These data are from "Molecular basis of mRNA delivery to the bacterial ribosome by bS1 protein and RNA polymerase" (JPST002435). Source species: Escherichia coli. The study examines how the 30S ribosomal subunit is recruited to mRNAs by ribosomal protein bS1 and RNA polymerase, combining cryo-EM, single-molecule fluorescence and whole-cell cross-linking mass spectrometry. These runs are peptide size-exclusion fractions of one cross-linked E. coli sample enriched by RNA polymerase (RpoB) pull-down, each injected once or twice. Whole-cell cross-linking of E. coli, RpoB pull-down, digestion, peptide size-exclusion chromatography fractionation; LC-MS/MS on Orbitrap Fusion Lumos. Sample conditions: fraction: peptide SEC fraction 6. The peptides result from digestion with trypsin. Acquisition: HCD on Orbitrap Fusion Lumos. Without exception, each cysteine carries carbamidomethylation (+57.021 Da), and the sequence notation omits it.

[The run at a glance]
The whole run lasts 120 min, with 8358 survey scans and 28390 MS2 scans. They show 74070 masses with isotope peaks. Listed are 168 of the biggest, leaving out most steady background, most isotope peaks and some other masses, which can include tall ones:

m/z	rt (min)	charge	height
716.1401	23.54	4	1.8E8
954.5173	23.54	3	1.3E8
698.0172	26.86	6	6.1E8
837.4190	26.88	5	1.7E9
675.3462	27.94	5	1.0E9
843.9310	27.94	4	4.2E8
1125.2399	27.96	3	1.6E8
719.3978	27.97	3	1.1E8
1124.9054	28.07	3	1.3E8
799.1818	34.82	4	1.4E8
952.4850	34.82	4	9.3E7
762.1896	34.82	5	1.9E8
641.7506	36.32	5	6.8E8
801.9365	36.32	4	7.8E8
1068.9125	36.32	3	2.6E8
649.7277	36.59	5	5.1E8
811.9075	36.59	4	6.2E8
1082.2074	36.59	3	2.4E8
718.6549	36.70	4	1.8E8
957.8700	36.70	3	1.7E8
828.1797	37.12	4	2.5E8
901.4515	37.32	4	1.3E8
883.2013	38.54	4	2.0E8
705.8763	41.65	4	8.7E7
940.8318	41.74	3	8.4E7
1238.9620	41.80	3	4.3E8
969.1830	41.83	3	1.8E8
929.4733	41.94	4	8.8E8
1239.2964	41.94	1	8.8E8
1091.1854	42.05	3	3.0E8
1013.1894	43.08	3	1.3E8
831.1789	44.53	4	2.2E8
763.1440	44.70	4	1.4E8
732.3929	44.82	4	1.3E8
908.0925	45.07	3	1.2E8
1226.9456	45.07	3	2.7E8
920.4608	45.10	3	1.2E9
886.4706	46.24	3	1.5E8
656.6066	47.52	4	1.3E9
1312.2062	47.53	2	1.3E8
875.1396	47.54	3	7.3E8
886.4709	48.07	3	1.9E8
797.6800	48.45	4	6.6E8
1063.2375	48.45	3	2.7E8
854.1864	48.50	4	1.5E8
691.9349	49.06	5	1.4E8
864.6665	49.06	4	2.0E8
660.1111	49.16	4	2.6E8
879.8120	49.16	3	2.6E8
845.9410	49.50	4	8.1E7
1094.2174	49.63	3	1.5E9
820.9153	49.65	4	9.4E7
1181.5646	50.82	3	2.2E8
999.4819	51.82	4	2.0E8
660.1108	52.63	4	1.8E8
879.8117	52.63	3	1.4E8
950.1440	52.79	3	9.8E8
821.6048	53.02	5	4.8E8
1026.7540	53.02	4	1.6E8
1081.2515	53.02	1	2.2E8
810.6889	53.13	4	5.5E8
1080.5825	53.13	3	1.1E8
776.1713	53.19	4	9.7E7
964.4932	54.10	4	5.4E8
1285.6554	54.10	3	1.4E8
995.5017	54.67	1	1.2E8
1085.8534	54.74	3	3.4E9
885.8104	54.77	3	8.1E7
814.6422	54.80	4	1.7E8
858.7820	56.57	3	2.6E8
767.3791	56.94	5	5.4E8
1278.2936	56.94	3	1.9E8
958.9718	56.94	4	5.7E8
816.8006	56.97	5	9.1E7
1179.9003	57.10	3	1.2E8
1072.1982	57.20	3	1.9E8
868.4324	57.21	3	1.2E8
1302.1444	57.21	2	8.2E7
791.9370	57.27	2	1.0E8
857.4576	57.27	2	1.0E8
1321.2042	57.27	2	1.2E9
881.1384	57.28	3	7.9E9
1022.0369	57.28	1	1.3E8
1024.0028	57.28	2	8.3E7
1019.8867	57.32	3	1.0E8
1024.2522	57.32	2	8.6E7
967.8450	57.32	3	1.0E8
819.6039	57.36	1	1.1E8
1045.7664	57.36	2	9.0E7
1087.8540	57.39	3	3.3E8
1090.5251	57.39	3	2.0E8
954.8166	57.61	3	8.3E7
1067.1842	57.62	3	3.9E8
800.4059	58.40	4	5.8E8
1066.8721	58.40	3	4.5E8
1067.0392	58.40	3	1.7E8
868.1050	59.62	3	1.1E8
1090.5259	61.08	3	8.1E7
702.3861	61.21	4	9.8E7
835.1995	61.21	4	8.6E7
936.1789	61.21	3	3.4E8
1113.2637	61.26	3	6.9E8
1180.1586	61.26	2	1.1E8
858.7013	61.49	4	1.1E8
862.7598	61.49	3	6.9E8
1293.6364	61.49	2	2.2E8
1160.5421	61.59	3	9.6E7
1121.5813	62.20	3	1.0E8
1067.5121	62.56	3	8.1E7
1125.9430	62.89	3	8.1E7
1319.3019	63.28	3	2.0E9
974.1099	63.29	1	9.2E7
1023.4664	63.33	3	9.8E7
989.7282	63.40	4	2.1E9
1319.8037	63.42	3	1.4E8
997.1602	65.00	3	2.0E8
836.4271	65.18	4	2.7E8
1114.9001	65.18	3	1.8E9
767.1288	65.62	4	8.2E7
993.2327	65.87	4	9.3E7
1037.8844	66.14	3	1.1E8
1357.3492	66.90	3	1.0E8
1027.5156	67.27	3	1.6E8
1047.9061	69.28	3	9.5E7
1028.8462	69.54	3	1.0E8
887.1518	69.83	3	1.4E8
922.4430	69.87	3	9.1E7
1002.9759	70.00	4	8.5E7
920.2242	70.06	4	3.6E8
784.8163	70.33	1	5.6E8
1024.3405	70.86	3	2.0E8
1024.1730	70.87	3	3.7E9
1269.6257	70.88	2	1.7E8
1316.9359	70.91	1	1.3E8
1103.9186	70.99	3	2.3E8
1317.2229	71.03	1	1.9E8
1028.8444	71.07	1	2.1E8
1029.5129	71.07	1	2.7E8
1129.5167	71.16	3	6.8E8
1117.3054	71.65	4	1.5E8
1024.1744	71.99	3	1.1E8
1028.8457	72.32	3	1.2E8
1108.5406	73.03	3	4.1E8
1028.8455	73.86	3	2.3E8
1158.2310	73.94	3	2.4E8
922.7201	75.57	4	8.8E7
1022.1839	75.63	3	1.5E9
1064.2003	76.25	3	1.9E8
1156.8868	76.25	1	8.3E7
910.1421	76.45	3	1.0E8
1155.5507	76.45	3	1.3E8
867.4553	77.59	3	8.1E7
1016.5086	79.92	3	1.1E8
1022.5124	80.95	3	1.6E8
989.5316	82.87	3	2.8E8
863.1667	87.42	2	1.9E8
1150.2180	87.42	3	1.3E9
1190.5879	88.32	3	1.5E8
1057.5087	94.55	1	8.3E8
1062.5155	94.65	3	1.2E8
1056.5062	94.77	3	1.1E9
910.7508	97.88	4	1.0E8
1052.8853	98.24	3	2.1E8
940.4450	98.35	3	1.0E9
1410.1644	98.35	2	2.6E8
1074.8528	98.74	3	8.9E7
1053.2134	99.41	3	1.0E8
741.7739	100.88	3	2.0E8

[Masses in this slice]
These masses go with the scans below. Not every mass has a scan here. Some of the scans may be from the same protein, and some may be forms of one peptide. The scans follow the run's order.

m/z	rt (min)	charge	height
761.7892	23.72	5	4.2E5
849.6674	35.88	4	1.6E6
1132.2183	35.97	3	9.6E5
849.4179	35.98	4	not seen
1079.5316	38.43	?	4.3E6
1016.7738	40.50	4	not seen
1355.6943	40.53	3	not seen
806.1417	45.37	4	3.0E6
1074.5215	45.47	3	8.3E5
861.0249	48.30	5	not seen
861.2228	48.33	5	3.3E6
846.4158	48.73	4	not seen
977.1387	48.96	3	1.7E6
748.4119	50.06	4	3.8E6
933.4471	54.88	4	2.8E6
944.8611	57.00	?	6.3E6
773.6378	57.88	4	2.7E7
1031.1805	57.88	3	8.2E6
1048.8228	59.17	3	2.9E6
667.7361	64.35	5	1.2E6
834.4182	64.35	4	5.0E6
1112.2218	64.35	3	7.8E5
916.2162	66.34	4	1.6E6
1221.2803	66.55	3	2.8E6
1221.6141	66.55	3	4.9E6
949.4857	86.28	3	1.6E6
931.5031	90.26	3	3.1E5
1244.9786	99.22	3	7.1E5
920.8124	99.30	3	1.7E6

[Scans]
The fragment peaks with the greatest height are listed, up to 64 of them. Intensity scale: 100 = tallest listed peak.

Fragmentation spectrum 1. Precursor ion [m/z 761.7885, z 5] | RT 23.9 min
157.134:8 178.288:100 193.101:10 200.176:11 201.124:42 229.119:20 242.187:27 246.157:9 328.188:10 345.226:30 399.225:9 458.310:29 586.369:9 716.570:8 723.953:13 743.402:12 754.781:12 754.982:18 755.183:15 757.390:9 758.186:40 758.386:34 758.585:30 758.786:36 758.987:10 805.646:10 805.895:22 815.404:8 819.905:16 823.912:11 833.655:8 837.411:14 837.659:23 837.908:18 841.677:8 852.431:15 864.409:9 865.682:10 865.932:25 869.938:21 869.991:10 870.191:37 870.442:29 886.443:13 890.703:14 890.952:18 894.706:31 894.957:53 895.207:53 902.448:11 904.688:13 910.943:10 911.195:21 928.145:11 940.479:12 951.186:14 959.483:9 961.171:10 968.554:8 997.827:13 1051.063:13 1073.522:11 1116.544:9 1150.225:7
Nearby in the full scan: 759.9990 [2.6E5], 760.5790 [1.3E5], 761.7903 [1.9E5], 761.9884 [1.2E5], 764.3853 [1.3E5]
Leading candidate: DIVAIGCHGQTVWHEPTGVAPHTLQIGDNNQIVAR selected as M+1
Confidence: 85%
Protein: Anhydro-N-acetylmuramic acid kinase (anmK, P77570)
Fragment annotation:
- a2+, 201.124
- parent-NH3^5, 758.186
- parent-NH3^5 13C3, 758.786
- parent-NH3^5 13C, 758.386
- parent-NH3^5 13C2, 758.585
- y3+, 345.226
- y4+, 458.310
- b2+, 229.119
- y20++, 1051.063
- b30+++, 1073.522
- b25+++, 902.448
- y26+++, 961.171
- b3+, 328.188
- b4+, 399.225
- y5+, 586.369
- y2+, 246.157

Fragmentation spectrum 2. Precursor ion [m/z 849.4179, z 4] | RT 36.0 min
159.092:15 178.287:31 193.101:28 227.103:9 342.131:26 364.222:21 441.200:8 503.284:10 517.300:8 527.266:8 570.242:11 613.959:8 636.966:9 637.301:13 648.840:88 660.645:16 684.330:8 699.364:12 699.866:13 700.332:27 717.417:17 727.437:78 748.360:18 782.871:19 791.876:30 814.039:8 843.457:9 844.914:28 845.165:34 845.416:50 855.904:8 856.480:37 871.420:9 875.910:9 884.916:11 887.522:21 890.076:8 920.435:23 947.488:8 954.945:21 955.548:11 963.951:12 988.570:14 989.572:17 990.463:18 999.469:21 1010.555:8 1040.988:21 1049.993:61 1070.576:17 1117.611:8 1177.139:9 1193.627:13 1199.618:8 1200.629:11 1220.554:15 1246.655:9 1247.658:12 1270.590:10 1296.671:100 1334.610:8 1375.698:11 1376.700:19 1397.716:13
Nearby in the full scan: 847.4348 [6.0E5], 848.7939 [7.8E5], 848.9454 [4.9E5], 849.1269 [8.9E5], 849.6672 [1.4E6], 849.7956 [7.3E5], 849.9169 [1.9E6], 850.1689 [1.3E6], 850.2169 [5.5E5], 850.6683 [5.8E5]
Leading candidate: LNAFHAHGVYGEAQSWASATPEDVEPLADALK
Confidence: 90%
Protein: Putative glycyl-radical enzyme activating enzyme YjjW (yjjW, P39409)
Fragment annotation:
- y12+, 1296.671
- y12++, 648.840
- y7+, 727.437
- b20++, 1049.993
- parent-NH3++++ 13C, 845.416
- y8+, 856.480
- parent-NH3++++, 845.165
- b15++, 791.876
- parent-H2O++++, 844.914
- b20+++, 700.332
- internal PED, 342.131
- b17++, 920.435
- b20-H2O++, 1040.988
- y7++, 364.222
- b19++, 999.469
- b18-H2O++, 954.945
- b15-H2O++, 782.871
- b14++, 748.360
- b19-H2O++, 990.463
- y10+, 1070.576
- imm. W, 159.092
- b23++, 1220.554
- y13++ 13C, 699.866
- y13+, 1397.716
- b18++, 963.951
- y13++, 699.364
- b16++, 884.916
- y9+, 955.548
- internal PEDVE, 570.242
- y11+ 13C, 1200.629
- internal PE, 227.103
- b16-H2O++, 875.910
- b17+++, 613.959
- b13++, 684.330
- y11+, 1199.618
- b25++, 1334.610
- y5+, 517.300
- b25+++, 890.076
- b9+, 947.488
- b23+++, 814.039
- internal PEDV, 441.200

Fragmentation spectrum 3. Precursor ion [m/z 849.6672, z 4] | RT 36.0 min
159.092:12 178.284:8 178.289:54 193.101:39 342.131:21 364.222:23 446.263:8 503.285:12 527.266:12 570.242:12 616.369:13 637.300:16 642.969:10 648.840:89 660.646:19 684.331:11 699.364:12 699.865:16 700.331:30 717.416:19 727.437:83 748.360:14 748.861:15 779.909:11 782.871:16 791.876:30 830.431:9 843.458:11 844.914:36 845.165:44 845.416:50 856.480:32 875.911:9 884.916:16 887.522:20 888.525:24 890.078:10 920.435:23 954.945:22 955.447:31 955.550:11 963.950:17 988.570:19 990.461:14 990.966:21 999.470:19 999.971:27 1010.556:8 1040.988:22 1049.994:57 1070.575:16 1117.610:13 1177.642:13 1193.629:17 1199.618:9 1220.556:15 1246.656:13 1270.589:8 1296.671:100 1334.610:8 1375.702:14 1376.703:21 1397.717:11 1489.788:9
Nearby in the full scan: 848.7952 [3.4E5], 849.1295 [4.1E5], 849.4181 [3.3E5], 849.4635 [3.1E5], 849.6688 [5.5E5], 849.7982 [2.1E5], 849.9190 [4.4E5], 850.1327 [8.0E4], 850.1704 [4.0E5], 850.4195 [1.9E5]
Leading candidate: LNAFHAHGVYGEAQSWASATPEDVEPLADALK selected as M+1
Confidence: 90%
Protein: Putative glycyl-radical enzyme activating enzyme YjjW (yjjW, P39409)
Fragment annotation:
- y12+, 1296.671
- y12++, 648.840
- y7+, 727.437
- b20++, 1049.994
- parent-NH3++++ 13C, 845.416
- parent-NH3++++, 845.165
- parent-H2O++++, 844.914
- y8+, 856.480
- b18-H2O++ 13C, 955.447
- b20+++, 700.331
- b15++, 791.876
- b19++ 13C, 999.971
- b17++, 920.435
- y7++, 364.222
- b18-H2O++, 954.945
- b20-H2O++, 1040.988
- b19-H2O++ 13C, 990.966
- internal PED, 342.131
- b19++, 999.470
- b18++, 963.950
- y10+, 1070.575
- b15-H2O++, 782.871
- b16++, 884.916
- y13++ 13C, 699.865
- b23++, 1220.556
- b14++ 13C, 748.861
- b14++, 748.360
- b19-H2O++, 990.461
- y13++, 699.364
- internal PEDVE, 570.242
- imm. W, 159.092
- y9+, 955.550
- b13++, 684.331
- y13+, 1397.717
- b25+++, 890.078
- b18+++, 642.969
- y11+, 1199.618
- b16-H2O++, 875.911
- b25++, 1334.610
- y4+, 446.263

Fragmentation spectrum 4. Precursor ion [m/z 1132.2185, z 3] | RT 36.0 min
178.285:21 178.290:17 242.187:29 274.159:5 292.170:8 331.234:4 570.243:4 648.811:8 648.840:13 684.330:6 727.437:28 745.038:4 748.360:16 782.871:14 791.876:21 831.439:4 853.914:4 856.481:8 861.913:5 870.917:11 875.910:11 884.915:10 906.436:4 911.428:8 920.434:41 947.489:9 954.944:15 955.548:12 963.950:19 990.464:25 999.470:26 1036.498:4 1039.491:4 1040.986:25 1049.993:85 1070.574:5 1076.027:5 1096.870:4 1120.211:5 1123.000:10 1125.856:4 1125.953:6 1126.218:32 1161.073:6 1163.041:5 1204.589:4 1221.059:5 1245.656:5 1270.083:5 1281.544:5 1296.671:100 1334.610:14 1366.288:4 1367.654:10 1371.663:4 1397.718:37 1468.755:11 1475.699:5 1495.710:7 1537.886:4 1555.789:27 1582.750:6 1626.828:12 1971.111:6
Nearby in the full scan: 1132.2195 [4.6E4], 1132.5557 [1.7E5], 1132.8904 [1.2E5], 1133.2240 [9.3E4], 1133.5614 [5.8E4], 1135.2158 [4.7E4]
The same neutral mass as scan 2, at another charge and at about the same time. Recurring here: scan 2's b25++, y7+, y8+, y9+, y10+, y12+, y12++ and y13+.
Leading candidate: LNAFHAHGVYGEAQSWASATPEDVEPLADALK
Confidence: 90%
Protein: Putative glycyl-radical enzyme activating enzyme YjjW (yjjW, P39409)
Fragment annotation:
- y12+, 1296.671
- b20++, 1049.993
- b17++, 920.434
- y13+, 1397.718
- parent-H2O+++, 1126.218
- y2-H2O+, 242.187
- y7+, 727.437
- y15+, 1555.789
- b19++, 999.470
- b19-H2O++, 990.464
- b20-H2O++, 1040.986
- b15++, 791.876
- b18++, 963.950
- b14++, 748.360
- b18-H2O++, 954.944
- b15-H2O++, 782.871
- b25++, 1334.610
- y12++, 648.840
- y9+, 955.548
- y16+, 1626.828
- b16-H2O++, 875.910
- y14+, 1468.755
- b16++, 884.915
- b13+, 1367.654
- b9+, 947.489
- b12++, 648.811
- y8+, 856.481
- b17-H2O++, 911.428
- b14+, 1495.710
- b15+, 1582.750
- b13++, 684.330
- b24++, 1270.083
- y10+, 1070.574
- b22++, 1163.041
- internal PEDVE, 570.243
- y3+, 331.234

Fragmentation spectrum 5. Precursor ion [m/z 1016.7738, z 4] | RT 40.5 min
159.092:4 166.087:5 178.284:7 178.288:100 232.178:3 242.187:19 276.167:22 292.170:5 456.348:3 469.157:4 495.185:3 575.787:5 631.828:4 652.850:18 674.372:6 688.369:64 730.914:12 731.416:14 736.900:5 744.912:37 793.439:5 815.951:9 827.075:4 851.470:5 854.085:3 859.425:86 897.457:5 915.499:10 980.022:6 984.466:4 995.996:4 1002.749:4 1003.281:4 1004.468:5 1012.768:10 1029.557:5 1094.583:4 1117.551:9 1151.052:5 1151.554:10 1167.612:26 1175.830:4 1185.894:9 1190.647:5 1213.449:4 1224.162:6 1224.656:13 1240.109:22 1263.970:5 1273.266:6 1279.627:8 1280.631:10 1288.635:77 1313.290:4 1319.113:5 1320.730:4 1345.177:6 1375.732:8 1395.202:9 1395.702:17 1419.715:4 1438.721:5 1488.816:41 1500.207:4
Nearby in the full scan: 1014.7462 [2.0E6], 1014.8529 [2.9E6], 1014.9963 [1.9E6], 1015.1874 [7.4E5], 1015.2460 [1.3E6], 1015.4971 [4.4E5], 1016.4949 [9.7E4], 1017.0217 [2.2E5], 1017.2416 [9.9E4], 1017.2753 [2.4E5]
Leading candidate: LLWLNHHYINALPPEYVATHLQWHIEQENIDTR
Confidence: 90%
Protein: Glutamate--tRNA ligase (gltX, Q8XBN2)
Fragment annotation:
- y21+++, 859.425
- y21++, 1288.635
- b11++, 688.369
- b12+, 1488.816
- b12++, 744.912
- y2+, 276.167
- y20++, 1240.109
- b10++, 652.850
- y9+, 1117.551
- b11+, 1375.732
- y21-H2O++, 1279.627
- y22++, 1345.177
- b13++, 793.439
- b9+, 1190.647
- y8+, 1004.468
- y16++, 995.996
- y20+++, 827.075
- imm. W, 159.092

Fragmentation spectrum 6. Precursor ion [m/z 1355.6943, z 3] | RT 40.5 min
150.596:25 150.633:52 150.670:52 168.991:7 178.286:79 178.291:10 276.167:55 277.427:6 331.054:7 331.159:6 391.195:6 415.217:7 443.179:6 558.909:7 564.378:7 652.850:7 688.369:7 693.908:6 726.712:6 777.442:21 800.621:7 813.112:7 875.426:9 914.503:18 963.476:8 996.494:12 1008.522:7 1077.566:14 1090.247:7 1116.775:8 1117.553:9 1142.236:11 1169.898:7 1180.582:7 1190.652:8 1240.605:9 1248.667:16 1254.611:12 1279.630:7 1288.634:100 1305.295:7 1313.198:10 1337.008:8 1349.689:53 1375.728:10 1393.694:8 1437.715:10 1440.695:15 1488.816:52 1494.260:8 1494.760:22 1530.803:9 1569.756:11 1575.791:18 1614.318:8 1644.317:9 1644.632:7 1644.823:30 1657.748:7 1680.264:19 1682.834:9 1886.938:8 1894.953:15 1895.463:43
Leading candidate: LLWLNHHYINALPPEYVATHLQWHIEQENIDTR selected as M+1
Confidence: 90%
Protein: Glutamate--tRNA ligase (gltX, Q8XBN2)
Fragment annotation:
- y21++, 1288.634
- y2+, 276.167
- parent-NH3+++, 1349.689
- b12+, 1488.816
- b31++ 13C, 1895.463
- y27++ 13C, 1644.823
- y25++ 13C, 1494.760
- b6+, 777.442
- y26++, 1575.791
- b7+, 914.503
- b21++, 1248.667
- y11+, 1440.695
- b31++, 1894.953
- b8+, 1077.566
- y10+, 1254.611
- y24++, 1437.715
- b11+, 1375.728
- y27++, 1644.317
- b25++, 1530.803
- y7+, 875.426
- y9+, 1117.553
- y25++, 1494.260
- b9+, 1190.652
- y21-H2O++, 1279.630
- b11++, 688.369
- b10++, 652.850
- y3+, 391.195

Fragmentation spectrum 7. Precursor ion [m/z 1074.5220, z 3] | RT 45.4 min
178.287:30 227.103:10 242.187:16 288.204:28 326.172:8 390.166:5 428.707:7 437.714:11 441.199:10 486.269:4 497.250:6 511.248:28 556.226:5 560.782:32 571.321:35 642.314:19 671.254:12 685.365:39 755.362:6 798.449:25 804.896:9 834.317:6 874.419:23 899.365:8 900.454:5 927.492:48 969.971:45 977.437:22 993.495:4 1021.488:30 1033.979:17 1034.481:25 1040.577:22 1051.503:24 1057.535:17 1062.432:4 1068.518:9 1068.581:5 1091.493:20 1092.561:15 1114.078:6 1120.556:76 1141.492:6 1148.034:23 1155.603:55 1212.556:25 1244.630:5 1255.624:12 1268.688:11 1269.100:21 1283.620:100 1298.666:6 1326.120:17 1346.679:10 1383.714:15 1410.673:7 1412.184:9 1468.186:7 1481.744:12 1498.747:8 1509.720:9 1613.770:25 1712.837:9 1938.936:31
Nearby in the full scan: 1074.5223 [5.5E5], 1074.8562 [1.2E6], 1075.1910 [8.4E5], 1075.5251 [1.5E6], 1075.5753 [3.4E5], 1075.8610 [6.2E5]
Leading candidate: RHTSFSSAFVYPEVDDDIDIEINPADLR
Confidence: 99%
Protein: Peptide chain release factor 2 (prfB, P66024)
Fragment annotation:
- b11+, 1283.620
- b10+, 1120.556
- y10+, 1155.603
- y8+, 927.492
- y17++, 969.971
- y6+, 685.365
- y5+, 571.321
- b10++, 560.782
- y17+, 1938.936
- b9+, 1021.488
- y2+, 288.204
- b9++, 511.248
- y14+, 1613.770
- b21++, 1212.556
- y7+, 798.449
- b18++ 13C, 1034.481
- y18++, 1051.503
- b20++, 1148.034
- b8+, 874.419
- b17++, 977.437
- y9+, 1040.577
- b22++, 1269.100
- b19++, 1091.493
- b11++, 642.314
- b23++, 1326.120
- b18++, 1033.979
- y12+, 1383.714
- a10+, 1092.561
- a11+, 1255.624
- internal PEVDDD, 671.254
- b8++, 437.714
- y11+, 1268.688
- internal PEVD, 441.199
- internal PE, 227.103
- y15+, 1712.837
- parent-H2O+++, 1068.518
- b14++, 804.896
- b13+, 1509.720
- y13+, 1498.747
- internal PEV, 326.172
- b8-H2O++, 428.707
- b13++, 755.362
- internal YPE, 390.166
- internal PEVDD, 556.226
- a9+, 993.495

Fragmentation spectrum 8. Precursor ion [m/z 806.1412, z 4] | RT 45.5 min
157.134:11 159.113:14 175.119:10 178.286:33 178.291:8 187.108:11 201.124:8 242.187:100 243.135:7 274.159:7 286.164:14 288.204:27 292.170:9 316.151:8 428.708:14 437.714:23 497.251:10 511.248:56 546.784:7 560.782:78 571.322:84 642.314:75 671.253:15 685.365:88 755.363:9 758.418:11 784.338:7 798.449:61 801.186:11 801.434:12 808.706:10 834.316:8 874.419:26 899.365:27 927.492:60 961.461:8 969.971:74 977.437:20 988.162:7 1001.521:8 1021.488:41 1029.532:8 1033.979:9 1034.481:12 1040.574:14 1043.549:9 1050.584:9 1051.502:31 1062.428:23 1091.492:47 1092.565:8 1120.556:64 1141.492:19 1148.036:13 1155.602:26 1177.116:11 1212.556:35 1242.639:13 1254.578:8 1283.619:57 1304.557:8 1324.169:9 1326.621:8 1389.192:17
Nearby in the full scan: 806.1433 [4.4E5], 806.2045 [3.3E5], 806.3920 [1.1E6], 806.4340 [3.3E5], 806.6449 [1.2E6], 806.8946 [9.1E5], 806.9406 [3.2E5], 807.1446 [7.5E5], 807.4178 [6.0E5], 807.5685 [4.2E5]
The same neutral mass as scan 7, in a different charge state and at about the same time. The peaks in common include that scan's y5+, y6+, y7+, y8+, y9+, y10+, y17++ and y18++.
Leading candidate: RHTSFSSAFVYPEVDDDIDIEINPADLR
Confidence: 99%
Protein: Peptide chain release factor 2 (prfB, P66024)
Fragment annotation:
- y6+, 685.365
- y5+, 571.322
- b10++, 560.782
- b11++, 642.314
- y17++, 969.971
- b10+, 1120.556
- y7+, 798.449
- y8+, 927.492
- b11+, 1283.619
- b9++, 511.248
- b19++, 1091.492
- b9+, 1021.488
- b21++, 1212.556
- y18++, 1051.502
- y2+, 288.204
- b8+, 874.419
- y10+, 1155.602
- b8++, 437.714
- b17++, 977.437
- internal PEVDDD, 671.253
- y9+, 1040.574
- b8-H2O++, 428.708
- y5++, 286.164
- b20++, 1148.036
- b18++ 13C, 1034.481
- b21+++, 808.706
- y1+, 175.119
- b18++, 1033.979
- b13++, 755.363
- a10+, 1092.565
- y17-NH3++, 961.461
- internal IE, 243.135

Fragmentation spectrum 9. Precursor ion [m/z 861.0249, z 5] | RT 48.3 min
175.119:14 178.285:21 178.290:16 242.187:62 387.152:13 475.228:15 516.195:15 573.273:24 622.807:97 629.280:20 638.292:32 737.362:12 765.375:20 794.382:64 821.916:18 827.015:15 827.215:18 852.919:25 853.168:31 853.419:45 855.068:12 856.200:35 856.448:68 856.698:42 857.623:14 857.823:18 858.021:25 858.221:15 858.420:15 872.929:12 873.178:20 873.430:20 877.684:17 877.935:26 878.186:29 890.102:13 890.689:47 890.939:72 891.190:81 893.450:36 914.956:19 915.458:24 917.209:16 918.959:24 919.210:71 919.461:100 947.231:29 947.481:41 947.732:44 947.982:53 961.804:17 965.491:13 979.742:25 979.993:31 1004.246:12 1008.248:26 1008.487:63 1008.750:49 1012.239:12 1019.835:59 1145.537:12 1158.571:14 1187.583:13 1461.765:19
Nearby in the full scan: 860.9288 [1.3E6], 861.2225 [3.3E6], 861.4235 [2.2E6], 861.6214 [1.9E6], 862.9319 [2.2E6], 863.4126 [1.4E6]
Leading candidate: GDVDELIAQNAHRPFFMHGLSHWLGLDVHDVGVYGQDR
Confidence: 90%
Protein: Xaa-Pro aminopeptidase (pepP, P15034)
Fragment annotation:
- y11++, 622.807
- y7+, 794.382
- y9+, 1008.487
- b27+++, 1019.835
- y8+, 893.450
- y5+, 638.292
- parent-NH3^5 13C2, 858.021
- y10++, 573.273
- y16++ 13C, 915.458
- y14++, 765.375
- b6+, 629.280
- y16++, 914.956
- parent-NH3^5 13C, 857.823
- y15++, 821.916
- y4+, 475.228
- parent-NH3^5 13C3, 858.221
- b5+, 516.195
- y1+, 175.119
- parent-NH3^5, 857.623
- b4+, 387.152
- y6+, 737.362
- y10+, 1145.537

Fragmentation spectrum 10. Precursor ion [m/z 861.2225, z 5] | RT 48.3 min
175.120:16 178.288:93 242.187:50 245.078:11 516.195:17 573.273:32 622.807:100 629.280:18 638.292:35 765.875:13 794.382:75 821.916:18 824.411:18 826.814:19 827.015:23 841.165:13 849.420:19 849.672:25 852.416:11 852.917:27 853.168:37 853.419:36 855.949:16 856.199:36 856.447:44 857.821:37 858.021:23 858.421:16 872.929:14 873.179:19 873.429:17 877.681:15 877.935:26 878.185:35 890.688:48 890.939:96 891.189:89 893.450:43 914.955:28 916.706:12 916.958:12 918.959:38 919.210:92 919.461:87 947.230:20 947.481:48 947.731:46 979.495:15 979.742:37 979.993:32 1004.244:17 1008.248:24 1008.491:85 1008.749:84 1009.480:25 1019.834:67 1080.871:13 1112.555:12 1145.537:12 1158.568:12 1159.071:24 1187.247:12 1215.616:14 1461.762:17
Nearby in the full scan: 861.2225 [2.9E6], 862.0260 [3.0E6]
Leading candidate: GDVDELIAQN[Deamidated]AHRPFFMHGLSHWLGLDVHDVGVYGQDR
Confidence: 20%
Not ruled out: GDVDELIAQNAHRPFFMHGLSHWLGLDVHDVGVYGQDR selected as M+1 (15%); GDVDELIAQ[Deamidated]NAHRPFFMHGLSHWLGLDVHDVGVYGQDR (5%)
Protein: Xaa-Pro aminopeptidase (pepP, P15034), if the peptide is right
Fragment annotation (first sequence):
- y11++, 622.807
- y7+, 794.382
- y8+, 893.450
- parent-NH3^5, 857.821
- y5+, 638.292
- y10++, 573.273
- y16++, 914.955
- y36^5 13C, 827.015
- parent-NH3^5 13C, 858.021
- y36^5, 826.814
- b6+, 629.280
- y15++, 821.916
- b5+, 516.195
- y1+, 175.120
- y10+, 1145.537

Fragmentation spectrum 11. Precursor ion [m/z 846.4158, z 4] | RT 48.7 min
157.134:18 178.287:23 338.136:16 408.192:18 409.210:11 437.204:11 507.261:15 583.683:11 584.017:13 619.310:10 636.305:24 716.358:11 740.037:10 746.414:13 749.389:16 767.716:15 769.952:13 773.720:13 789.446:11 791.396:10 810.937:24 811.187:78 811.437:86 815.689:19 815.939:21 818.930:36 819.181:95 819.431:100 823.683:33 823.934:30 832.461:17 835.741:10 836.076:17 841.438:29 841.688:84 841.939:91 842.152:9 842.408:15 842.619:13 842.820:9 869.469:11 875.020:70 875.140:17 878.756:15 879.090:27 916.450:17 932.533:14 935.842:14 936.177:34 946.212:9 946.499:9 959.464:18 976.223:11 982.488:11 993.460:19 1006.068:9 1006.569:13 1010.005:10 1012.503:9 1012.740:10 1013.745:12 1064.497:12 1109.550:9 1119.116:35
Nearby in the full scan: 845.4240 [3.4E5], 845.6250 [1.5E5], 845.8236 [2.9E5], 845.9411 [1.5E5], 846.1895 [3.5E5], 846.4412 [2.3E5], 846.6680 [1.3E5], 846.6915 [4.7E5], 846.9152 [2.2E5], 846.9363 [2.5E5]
Leading candidate: DKLAAITDW[Dioxidation]TAENVHHAIQATADELEVGM[Oxidation]GK
Confidence: 30%
Protein: Glutamate--tRNA ligase (gltX, Q8XBN2), if the peptide is right
Fragment annotation:
- b24+++ 13C, 879.090
- y6+, 636.305
- y9+, 993.460
- b26+++, 959.464
- y4+, 408.192
- b23+++ 13C, 836.076
- b25+++, 916.450
- y7+, 749.389
- parent-NH3++++ 13C, 842.408
- b24+++, 878.756
- y5+, 507.261
- b21+++, 773.720
- y10+, 1064.497
- b19+++, 716.358
- b18++, 1010.005
- b20+++, 740.037
- b23+++, 835.741
- parent-NH3++++, 842.152
- b20++, 1109.550

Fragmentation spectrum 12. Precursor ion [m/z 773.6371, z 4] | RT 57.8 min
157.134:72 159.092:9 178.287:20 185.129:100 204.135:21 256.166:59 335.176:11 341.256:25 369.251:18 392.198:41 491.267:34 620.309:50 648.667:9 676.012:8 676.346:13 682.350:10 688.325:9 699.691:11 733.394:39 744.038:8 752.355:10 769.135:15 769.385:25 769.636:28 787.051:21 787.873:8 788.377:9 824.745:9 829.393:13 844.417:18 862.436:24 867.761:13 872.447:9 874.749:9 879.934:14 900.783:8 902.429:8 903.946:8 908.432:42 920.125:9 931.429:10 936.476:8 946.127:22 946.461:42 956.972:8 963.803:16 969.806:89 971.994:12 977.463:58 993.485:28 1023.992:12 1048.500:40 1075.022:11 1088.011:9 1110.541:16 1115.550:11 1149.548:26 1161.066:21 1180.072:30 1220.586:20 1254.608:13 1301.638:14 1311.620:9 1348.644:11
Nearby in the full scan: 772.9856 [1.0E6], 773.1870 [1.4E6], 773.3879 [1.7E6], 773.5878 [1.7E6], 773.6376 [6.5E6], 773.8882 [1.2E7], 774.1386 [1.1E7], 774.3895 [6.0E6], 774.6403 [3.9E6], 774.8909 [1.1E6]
Leading candidate: LAAITDWTAENVHHAIQATADELEVGMGK
Confidence: 99%
Protein: Glutamate--tRNA ligase (gltX, Q8XBN2)
Fragment annotation:
- b2+, 185.129
- y27+++, 969.806
- a2+, 157.134
- b3+, 256.166
- y9+, 977.463
- y6+, 620.309
- y26+++ 13C, 946.461
- y25+++, 908.432
- y4+, 392.198
- y10+, 1048.500
- y7+, 733.394
- y5+, 491.267
- b22++, 1180.072
- parent-NH3++++ 13C, 769.636
- y28+++, 993.485
- y11+, 1149.548
- a4+, 341.256
- parent-NH3++++, 769.385
- y8+, 862.436
- y26+++, 946.127
- y2+, 204.135
- b22+++, 787.051
- y22++, 1161.066
- y12+, 1220.586
- b4+, 369.251
- y8-H2O+, 844.417
- y21++, 1110.541
- parent-H2O++++, 769.135
- b24+++, 867.761
- b18++, 971.994
- y3+, 335.176
- y20++, 1075.022
- y13+, 1348.644
- b21++, 1115.550
- b23+++, 824.745
- imm. W, 159.092
- y24+++, 874.749
- y24++, 1311.620
- b8+, 872.447
- b21+++, 744.038
- y17++, 903.946
- b17++, 936.476
- b25+++, 900.783

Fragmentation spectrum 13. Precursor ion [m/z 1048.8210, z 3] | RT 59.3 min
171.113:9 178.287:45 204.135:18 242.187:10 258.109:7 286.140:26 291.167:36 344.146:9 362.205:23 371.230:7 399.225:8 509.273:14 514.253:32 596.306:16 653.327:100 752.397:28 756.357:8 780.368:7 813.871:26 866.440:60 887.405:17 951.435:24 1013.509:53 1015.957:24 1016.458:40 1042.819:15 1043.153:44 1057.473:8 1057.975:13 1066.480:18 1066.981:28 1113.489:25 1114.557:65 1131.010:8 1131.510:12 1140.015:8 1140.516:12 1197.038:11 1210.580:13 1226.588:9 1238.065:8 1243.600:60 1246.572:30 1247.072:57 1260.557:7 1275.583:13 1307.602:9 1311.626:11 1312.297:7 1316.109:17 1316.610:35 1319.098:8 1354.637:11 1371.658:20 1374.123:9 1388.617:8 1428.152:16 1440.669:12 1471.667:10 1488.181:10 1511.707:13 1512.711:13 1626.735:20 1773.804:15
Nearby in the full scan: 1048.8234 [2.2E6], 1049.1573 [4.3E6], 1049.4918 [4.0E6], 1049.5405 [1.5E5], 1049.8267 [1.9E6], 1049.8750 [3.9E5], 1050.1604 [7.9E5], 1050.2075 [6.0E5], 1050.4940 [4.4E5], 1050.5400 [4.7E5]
Leading candidate: VADLDPSFHDLTEADFQETFNVGSFASGK
Confidence: 99%
Protein: 2-oxoglutarate dehydrogenase E1 component (sucA, P0AFG5)
Fragment annotation:
- y7+, 653.327
- y11+, 1114.557
- y12+, 1243.600
- y9+, 866.440
- b22++ 13C, 1247.072
- y10+, 1013.509
- parent-NH3+++, 1043.153
- b18++ 13C, 1016.458
- y3+, 291.167
- y24++ 13C, 1316.610
- b5+, 514.253
- b22++, 1246.572
- b19++ 13C, 1066.981
- y8+, 752.397
- b3+, 286.140
- b15++, 813.871
- b17++, 951.435
- b18++, 1015.957
- y4+, 362.205
- b15+, 1626.735
- y13+, 1371.658
- b19++, 1066.480
- y2+, 204.135
- y24++, 1316.109
- b16++, 887.405
- y6+, 596.306
- parent-H2O+++, 1042.819
- b16+, 1773.804
- y5+, 509.273
- b14+ 13C, 1512.711
- b14+, 1511.707
- b11+, 1210.580
- b19-NH3++, 1057.975
- b20++ 13C, 1140.516
- b20-NH3++, 1131.510
- b13+, 1440.669
- b12+, 1311.626
- b21++, 1197.038
- y13-NH3+, 1354.637
- internal DLD, 344.146
- b2+, 171.113
- y24-NH3++, 1307.602
- b22-NH3++, 1238.065
- b14++, 756.357
- b4+, 399.225
- b20++, 1140.015
- b20-H2O++, 1131.010
- b19-H2O++, 1057.473
- internal QE, 258.109
- a4+, 371.230

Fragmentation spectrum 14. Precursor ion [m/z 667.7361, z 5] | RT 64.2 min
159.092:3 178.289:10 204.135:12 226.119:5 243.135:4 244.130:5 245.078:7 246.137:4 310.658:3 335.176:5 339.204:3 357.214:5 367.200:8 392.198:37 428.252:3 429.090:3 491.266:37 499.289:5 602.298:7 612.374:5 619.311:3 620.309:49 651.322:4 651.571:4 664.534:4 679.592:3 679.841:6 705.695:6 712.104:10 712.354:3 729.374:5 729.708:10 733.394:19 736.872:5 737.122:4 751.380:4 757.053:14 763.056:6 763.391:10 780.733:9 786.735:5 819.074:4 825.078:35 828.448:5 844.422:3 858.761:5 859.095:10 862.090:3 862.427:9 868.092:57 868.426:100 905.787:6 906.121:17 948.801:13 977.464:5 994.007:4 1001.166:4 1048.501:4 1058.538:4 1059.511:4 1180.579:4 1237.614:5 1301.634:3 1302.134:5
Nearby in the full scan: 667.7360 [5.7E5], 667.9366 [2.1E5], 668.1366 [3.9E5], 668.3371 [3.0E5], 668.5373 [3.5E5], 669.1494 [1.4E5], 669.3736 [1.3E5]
Compared with scan 12, the neutral mass is about 243.12 Da heavier. The peaks in common include that scan's y2+, y3+, y4+, y5+, y6+, y7+, y9+ and y10+. Moved by the same mass, divided by the ion's charge: that scan's b2+ to 428.252 (b4+ here), b3+ to 499.289 (b5+ here), b4+ to 612.374 (b6+ here), b21+++ to 825.078 (b23+++ here), b22++ to 1301.634 (b24++ here).
Leading candidate: DKLAAITDWTAENVHHAIQATADELEVGMGK
Confidence: 99%
Protein: Glutamate--tRNA ligase (gltX, Q8XBN2)
Fragment annotation:
- b24+++ 13C, 868.426
- b24+++, 868.092
- y6+, 620.309
- y4+, 392.198
- y5+, 491.266
- b23+++, 825.078
- y7+, 733.394
- b25+++ 13C, 906.121
- b26+++, 948.801
- y2+, 204.135
- b20+++ 13C, 729.708
- b21+++ 13C, 763.391
- y7++, 367.200
- y6-H2O+, 602.298
- internal DE, 245.078
- b25+++, 905.787
- b21+++, 763.056
- b19+++, 705.695
- b2+, 244.130
- b8+, 828.448
- y9+, 977.464
- b2-H2O+, 226.119
- b3+, 357.214
- b6+, 612.374
- b24++ 13C, 1302.134
- y3+, 335.176
- b20+++, 729.374
- b22+++, 786.735
- b5+, 499.289
- b18++, 994.007
- y5++, 246.137
- y10+, 1048.501
- internal EL, 243.135
- y6++, 310.658
- imm. W, 159.092
- y8-H2O+, 844.422
- b4+, 428.252
- b24++, 1301.634
- b3-H2O+, 339.204

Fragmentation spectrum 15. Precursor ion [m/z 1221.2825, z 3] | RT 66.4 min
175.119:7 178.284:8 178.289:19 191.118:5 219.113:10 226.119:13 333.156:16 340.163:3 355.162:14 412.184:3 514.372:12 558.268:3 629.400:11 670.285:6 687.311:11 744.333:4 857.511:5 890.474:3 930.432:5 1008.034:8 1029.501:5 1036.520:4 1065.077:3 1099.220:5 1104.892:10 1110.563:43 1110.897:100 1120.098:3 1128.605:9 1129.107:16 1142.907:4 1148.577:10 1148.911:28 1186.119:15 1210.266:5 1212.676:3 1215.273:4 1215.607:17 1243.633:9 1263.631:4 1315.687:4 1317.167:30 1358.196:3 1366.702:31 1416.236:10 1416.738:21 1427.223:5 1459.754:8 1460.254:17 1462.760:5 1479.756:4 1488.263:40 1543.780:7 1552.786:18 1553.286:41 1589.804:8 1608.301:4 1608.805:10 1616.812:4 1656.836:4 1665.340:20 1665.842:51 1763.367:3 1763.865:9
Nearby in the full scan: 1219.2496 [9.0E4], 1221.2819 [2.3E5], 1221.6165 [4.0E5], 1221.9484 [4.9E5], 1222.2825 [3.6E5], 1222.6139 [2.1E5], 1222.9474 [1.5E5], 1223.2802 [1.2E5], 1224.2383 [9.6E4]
Leading candidate: FANPQEGSVVFDDQIRGPIEFSNQELDDLIIR
Confidence: 99%
Protein: Glutamate--tRNA ligase (gltX, Q8XBN2)
Fragment annotation:
- y29+++ 13C, 1110.897
- y29++ 13C, 1665.842
- y29+++, 1110.563
- y27++ 13C, 1553.286
- y26++, 1488.263
- y23++, 1366.702
- y22++, 1317.167
- y30+++ 13C, 1148.911
- y24++ 13C, 1416.738
- y29++, 1665.340
- y27++, 1552.786
- y25++ 13C, 1460.254
- parent-NH3+++, 1215.607
- y19++ 13C, 1129.107
- b3+, 333.156
- y20++, 1186.119
- internal PQE, 355.162
- internal PQ, 226.119
- y4+, 514.372
- y5+, 629.400
- b6+, 687.311
- y24++, 1416.236
- y30+++, 1148.577
- b2+, 219.113
- y28-NH3++ 13C, 1608.805
- y19++, 1128.605
- y21++, 1243.633
- y17++, 1008.034
- y25++, 1459.754
- y1+, 175.119
- y27-H2O++, 1543.780
- b6-NH3+, 670.285
- a2+, 191.118
- y7+, 857.511
- b9+, 930.432
- y12+, 1462.760
- b10+, 1029.501
- y11+, 1315.687
- y26-NH3++, 1479.756
- parent-H2O+++, 1215.273
- y28++, 1616.812
- y28-NH3++, 1608.301
- y29-NH3++, 1656.836
- b7+, 744.333
- internal NPQ, 340.163
- b5+, 558.268
- y23-NH3++, 1358.196
- internal PQEG, 412.184
- y19-NH3++, 1120.098

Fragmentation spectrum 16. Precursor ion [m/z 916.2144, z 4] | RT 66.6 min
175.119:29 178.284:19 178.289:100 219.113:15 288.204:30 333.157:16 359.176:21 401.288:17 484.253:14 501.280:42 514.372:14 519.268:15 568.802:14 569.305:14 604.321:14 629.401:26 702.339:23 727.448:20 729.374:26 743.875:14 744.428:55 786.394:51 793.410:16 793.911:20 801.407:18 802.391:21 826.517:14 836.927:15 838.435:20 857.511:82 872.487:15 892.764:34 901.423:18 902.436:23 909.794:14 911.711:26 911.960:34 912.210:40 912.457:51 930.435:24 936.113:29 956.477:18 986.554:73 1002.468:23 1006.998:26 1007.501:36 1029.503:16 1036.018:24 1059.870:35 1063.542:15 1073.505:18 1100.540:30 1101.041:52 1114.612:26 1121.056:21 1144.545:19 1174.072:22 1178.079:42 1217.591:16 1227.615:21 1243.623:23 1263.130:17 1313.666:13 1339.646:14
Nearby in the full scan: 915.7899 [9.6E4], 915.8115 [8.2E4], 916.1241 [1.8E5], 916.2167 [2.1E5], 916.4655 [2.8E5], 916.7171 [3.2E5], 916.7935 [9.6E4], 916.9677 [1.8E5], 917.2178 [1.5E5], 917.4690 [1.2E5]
Same neutral mass as scan 15, at another charge and at about the same time. Recurring here: that scan's b3+, b9+, b10+, y1+, y4+, y5+, y7+ and y21++.
Leading candidate: FANPQEGSVVFDDQIRGPIEFSNQELDDLIIR
Confidence: 99%
Protein: Glutamate--tRNA ligase (gltX, Q8XBN2)
Fragment annotation:
- y7+, 857.511
- y8+, 986.554
- y6+, 744.428
- b20++ 13C, 1101.041
- parent-NH3++++ 13C2, 912.457
- parent-NH3++++ 13C, 912.210
- parent-NH3++++, 911.960
- b20++, 1100.540
- y2+, 288.204
- y1+, 175.119
- parent-H2O++++, 911.711
- y5+, 629.401
- y9+, 1114.612
- b9+, 930.435
- b19++, 1036.018
- y21++, 1243.623
- b16++, 902.436
- b21++, 1174.072
- y3+, 401.288
- b3+, 333.157
- b10+, 1029.503
- b22++, 1217.591
- b2+, 219.113
- y4+, 514.372

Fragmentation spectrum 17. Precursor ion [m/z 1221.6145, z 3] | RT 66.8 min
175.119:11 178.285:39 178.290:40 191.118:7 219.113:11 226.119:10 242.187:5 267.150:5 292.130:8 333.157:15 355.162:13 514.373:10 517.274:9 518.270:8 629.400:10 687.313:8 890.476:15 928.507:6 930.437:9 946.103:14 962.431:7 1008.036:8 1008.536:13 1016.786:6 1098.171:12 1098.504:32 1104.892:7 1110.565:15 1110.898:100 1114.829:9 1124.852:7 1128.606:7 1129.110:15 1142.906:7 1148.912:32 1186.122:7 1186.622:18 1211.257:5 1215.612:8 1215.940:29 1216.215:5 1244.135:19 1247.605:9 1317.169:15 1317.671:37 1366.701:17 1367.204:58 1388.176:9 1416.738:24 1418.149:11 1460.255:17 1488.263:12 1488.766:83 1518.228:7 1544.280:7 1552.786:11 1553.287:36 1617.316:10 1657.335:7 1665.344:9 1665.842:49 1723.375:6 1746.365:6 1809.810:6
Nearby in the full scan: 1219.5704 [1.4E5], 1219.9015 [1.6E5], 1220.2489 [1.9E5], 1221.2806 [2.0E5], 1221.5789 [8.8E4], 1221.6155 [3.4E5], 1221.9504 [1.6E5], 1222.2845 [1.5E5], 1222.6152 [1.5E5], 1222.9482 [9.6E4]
Compared with scan 16, the neutral mass is about 0.99 Da heavier. Shared peaks include that scan's b2+, b3+, b9+, y1+, y4+ and y5+. Shifted by that mass, divided by the ion's charge: that scan's y21++ to 1244.135.
Leading candidate: FANPQEGSVVFDDQIRGPIEFSN[Deamidated]QELDDLIIR
Confidence: 60%
Not ruled out: FANPQEGSVVFDDQIRGPIEFSNQ[Deamidated]ELDDLIIR (15%); FANPQEGSVVFDDQ[Deamidated]IRGPIEFSNQELDDLIIR (10%)
Positional isomers that this scan does not fully resolve.
Protein: Glutamate--tRNA ligase (gltX, Q8XBN2)
Fragment annotation (first sequence):
- y29+++, 1110.898
- y26++, 1488.766
- y23++, 1367.204
- y29++, 1665.842
- y22++, 1317.671
- y27++, 1553.287
- y30+++, 1148.912
- parent-NH3+++, 1215.940
- y24++, 1416.738
- y21++, 1244.135
- y20++, 1186.622
- y25++, 1460.255
- y19++, 1129.110
- b3+, 333.157
- y17++, 1008.536
- internal PQE, 355.162
- b2+, 219.113
- y1+, 175.119
- y4+, 514.373
- internal PQ, 226.119
- y28++, 1617.316
- y5+, 629.400
- b9+, 930.437
- parent-H2O+++, 1215.612
- b6+, 687.313
- y27-H2O++, 1544.280
- y29-NH3++, 1657.335
- a2+, 191.118

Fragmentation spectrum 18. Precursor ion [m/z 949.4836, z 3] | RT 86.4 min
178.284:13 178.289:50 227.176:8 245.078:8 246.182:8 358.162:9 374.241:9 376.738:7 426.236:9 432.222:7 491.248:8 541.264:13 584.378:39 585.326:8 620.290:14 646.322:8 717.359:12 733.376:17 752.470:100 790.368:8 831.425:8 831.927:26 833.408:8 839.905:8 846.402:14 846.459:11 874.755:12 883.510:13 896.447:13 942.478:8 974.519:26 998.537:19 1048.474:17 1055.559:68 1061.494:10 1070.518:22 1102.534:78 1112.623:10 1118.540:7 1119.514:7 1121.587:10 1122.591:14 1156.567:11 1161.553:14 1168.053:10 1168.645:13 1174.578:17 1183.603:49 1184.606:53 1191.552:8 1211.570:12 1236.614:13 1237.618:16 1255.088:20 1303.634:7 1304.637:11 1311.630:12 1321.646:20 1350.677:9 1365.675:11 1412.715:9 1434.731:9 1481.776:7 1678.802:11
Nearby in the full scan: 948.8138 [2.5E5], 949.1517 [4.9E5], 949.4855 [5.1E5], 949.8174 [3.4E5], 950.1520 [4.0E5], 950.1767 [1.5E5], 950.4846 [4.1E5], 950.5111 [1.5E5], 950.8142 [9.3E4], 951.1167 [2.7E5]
Leading candidate: EGLFQAAEGGTLFLDEIGDMPAPLQVK
Confidence: 98%
Protein: Transcriptional regulatory protein QseF (qseF, P0AFU5)
Fragment annotation:
- y7+, 752.470
- y10+, 1055.559
- y5+, 584.378
- b13+, 1321.646
- y9+, 998.537
- b12+, 1174.578
- b8+, 846.402
- y8+, 883.510
- y11+, 1168.645
- b7+, 717.359
- b16+, 1678.802
- b12-H2O+, 1156.567
- b13-H2O+ 13C, 1304.637
- b11+, 1061.494
- y3+, 374.241
- y26-NH3++, 1350.677
- b14+, 1434.731
- y13+, 1412.715
- internal LDE, 358.162
- y2+, 246.182
- b6+, 646.322
- b13-H2O+, 1303.634
- y7++, 376.738

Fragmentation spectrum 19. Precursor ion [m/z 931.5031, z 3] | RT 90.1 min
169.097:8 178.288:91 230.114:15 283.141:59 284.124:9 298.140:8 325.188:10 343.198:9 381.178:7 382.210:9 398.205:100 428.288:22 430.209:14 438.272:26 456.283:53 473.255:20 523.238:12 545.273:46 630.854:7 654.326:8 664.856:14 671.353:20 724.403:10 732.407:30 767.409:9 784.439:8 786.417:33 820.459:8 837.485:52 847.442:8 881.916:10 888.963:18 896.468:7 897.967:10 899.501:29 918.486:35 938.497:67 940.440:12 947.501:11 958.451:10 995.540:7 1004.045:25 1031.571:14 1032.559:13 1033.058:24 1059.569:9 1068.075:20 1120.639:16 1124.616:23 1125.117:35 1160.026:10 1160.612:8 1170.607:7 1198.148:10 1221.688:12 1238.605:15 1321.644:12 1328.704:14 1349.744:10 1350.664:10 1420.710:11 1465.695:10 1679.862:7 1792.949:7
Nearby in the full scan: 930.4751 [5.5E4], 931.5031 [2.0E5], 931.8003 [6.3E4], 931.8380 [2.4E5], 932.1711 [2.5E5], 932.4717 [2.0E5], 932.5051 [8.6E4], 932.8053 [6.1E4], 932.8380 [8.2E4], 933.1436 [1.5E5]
Leading candidate: TLAGLPGNLPSVTGASQETVLGAIFPANP
Confidence: 90%
Protein: Anhydro-N-acetylmuramic acid kinase (anmK, P77570)
Fragment annotation:
- y4+, 398.205
- y3-H2O+, 283.141
- b5+, 456.283
- b9+, 837.485
- y5+, 545.273
- y8+, 786.417
- y9+, 899.501
- b5-H2O+, 438.272
- a5+, 428.288
- b12+, 1120.639
- y2+, 230.114
- internal FPAN, 430.209
- b13+, 1221.688
- b4-H2O+, 325.188
- b8+, 724.403
- b15+, 1349.744
- y3-NH3+, 284.124
- internal LPGN, 382.210
- b4+, 343.198
- b9-NH3+, 820.459
- y4-NH3+, 381.178
Probably co-isolated: VLFMVDGTTTDAVDPAEIWPEFIAR, charge 3, m/z 931.80; its peaks: y6+ 732.407, y7+ 918.486, y8+ 1031.571, y9+ 1160.612, y11+ 1328.704, b13+ 1350.664, b14+ 1465.695

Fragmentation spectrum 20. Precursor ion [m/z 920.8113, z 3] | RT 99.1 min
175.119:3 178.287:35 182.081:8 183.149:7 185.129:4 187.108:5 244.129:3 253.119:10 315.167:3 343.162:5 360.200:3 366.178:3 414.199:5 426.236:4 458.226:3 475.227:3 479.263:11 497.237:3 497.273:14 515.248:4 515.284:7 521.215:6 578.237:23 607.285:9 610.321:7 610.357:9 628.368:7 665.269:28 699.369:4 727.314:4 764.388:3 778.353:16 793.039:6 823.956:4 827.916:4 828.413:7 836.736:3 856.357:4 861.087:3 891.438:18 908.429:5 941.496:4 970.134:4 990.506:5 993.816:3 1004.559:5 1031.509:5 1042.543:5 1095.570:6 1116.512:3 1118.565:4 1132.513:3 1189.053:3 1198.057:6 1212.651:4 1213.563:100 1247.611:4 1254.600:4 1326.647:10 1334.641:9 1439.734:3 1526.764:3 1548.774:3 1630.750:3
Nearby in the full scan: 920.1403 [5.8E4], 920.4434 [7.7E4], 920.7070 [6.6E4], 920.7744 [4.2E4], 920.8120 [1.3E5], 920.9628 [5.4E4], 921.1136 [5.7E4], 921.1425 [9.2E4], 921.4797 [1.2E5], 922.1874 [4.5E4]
Leading candidate: DVQATLAELTAVTISEQVLLSGGCER
Confidence: 99%
Protein: Anhydro-N-acetylmuramic acid kinase (anmK, P77570)
Fragment annotation:
- y6+, 665.269
- y5+, 578.237
- y8+, 891.438
- y7+, 778.353
- y12+, 1334.641
- b6-H2O+, 610.321
- b8+, 828.413
- y4+, 521.215
- b11-H2O+, 1095.570
- y9+, 990.506
- b3+, 343.162
- b4+, 414.199
- b10+, 1042.543
- a2+, 187.108
- y11+, 1247.611
- b7+, 699.369
- b5+, 515.248
- b9+, 941.496
- y10+, 1118.565
- b12+, 1212.651
- b5-H2O+, 497.237
- a3+, 315.167
- y14+, 1548.774
- internal ISEQ, 458.226
- y1+, 175.119

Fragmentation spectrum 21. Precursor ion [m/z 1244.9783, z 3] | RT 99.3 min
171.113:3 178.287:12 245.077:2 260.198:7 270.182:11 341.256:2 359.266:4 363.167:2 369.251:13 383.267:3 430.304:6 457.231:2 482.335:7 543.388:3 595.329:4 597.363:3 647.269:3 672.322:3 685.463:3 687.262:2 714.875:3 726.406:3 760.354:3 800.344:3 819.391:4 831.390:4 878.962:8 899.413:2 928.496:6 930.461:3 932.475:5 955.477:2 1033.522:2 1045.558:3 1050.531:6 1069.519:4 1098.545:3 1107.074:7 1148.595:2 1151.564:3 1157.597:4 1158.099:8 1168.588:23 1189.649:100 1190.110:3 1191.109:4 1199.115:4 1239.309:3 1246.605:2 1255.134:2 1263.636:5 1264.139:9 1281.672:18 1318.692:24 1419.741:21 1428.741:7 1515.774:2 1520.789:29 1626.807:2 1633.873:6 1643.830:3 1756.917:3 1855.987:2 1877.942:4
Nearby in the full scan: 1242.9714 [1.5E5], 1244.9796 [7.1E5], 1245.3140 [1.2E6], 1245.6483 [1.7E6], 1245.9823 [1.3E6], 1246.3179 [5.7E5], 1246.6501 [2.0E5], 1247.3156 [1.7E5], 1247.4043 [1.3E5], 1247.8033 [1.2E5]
Leading candidate: AVVVIDENDNVIFSQLVDEITTEPDYEAALAVLK
Confidence: 99%
Protein: Thiol peroxidase (tpx, P0A864)
Fragment annotation:
- y11+, 1189.649
- y14+, 1520.789
- y12+, 1318.692
- b11+, 1168.588
- y13+, 1419.741
- b12+, 1281.672
- b4+, 369.251
- b3+, 270.182
- b5+, 482.335
- b13+, 1428.741
- y2+, 260.198
- y4+, 430.304
- y15+, 1633.873
- y17+, 1877.942
- y3+, 359.266
- b10+, 1069.519
- y11++, 595.329
- b7+, 726.406
- b11-NH3+, 1151.564
- y5+, 543.388
- internal PDYEAA, 647.269
- b2+, 171.113
- b6+, 597.363
- parent-NH3+++, 1239.309
- b15+, 1643.830
- y19++, 1045.558
- y7+, 685.463
- b16+, 1756.917
- b15-NH3+, 1626.807
- internal FSQ, 363.167
- b9+, 955.477
- b17+, 1855.987
- b14+, 1515.774
- y3-H2O+, 341.256
- internal DE, 245.077
- internal VIDE, 457.231

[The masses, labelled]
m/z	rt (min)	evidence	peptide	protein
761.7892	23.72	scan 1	DIVAIGCHGQTVWHEPTGVAPHTLQIGDNNQIVAR selected as M+1	anmK
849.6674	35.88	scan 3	LNAFHAHGVYGEAQSWASATPEDVEPLADALK selected as M+1	yjjW
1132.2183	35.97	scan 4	LNAFHAHGVYGEAQSWASATPEDVEPLADALK	yjjW
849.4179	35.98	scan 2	LNAFHAHGVYGEAQSWASATPEDVEPLADALK	yjjW
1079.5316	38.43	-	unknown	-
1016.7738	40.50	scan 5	LLWLNHHYINALPPEYVATHLQWHIEQENIDTR	gltX
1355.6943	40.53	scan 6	LLWLNHHYINALPPEYVATHLQWHIEQENIDTR selected as M+1	gltX
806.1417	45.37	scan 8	RHTSFSSAFVYPEVDDDIDIEINPADLR	prfB
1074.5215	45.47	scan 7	RHTSFSSAFVYPEVDDDIDIEINPADLR	prfB
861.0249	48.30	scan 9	GDVDELIAQNAHRPFFMHGLSHWLGLDVHDVGVYGQDR	pepP
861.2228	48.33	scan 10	GDVDELIAQN[Deamidated]AHRPFFMHGLSHWLGLDVHDVGVYGQDR (only a guess)	pepP, if the peptide is right
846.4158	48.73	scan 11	DKLAAITDW[Dioxidation]TAENVHHAIQATADELEVGM[Oxidation]GK (only a guess)	gltX, if the peptide is right
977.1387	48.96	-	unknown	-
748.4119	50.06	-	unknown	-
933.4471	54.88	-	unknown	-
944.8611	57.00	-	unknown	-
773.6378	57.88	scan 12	LAAITDWTAENVHHAIQATADELEVGMGK	gltX
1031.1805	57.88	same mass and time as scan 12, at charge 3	LAAITDWTAENVHHAIQATADELEVGMGK	gltX
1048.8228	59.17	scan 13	VADLDPSFHDLTEADFQETFNVGSFASGK	sucA
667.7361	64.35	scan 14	DKLAAITDWTAENVHHAIQATADELEVGMGK	gltX
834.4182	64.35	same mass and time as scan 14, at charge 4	DKLAAITDWTAENVHHAIQATADELEVGMGK	gltX
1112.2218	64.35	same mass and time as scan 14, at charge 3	DKLAAITDWTAENVHHAIQATADELEVGMGK	gltX
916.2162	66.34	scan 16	FANPQEGSVVFDDQIRGPIEFSNQELDDLIIR	gltX
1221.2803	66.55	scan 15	FANPQEGSVVFDDQIRGPIEFSNQELDDLIIR	gltX
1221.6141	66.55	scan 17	FANPQEGSVVFDDQIRGPIEFSN[Deamidated]QELDDLIIR (site uncertain)	gltX
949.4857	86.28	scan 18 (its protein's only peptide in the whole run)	EGLFQAAEGGTLFLDEIGDMPAPLQVK	qseF (rests on one peptide)
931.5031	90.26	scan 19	TLAGLPGNLPSVTGASQETVLGAIFPANP	anmK
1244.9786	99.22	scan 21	AVVVIDENDNVIFSQLVDEITTEPDYEAALAVLK	tpx
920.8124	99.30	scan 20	DVQATLAELTAVTISEQVLLSGGCER	anmK

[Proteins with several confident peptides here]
- Scans 1, 19 and 20: 3 peptides of Anhydro-N-acetylmuramic acid kinase (anmK, P77570). These scans cover residues 90-124, 265-290 and 341-369 of its 369 residues.
- Scans 5, 6, 12, 14, 15, 16 and 17: 4 peptides of Glutamate--tRNA ligase (gltX, Q8XBN2). These scans cover residues 142-173, 303-335 and 393-423 of its 471 residues. Scan 11 may belong here too.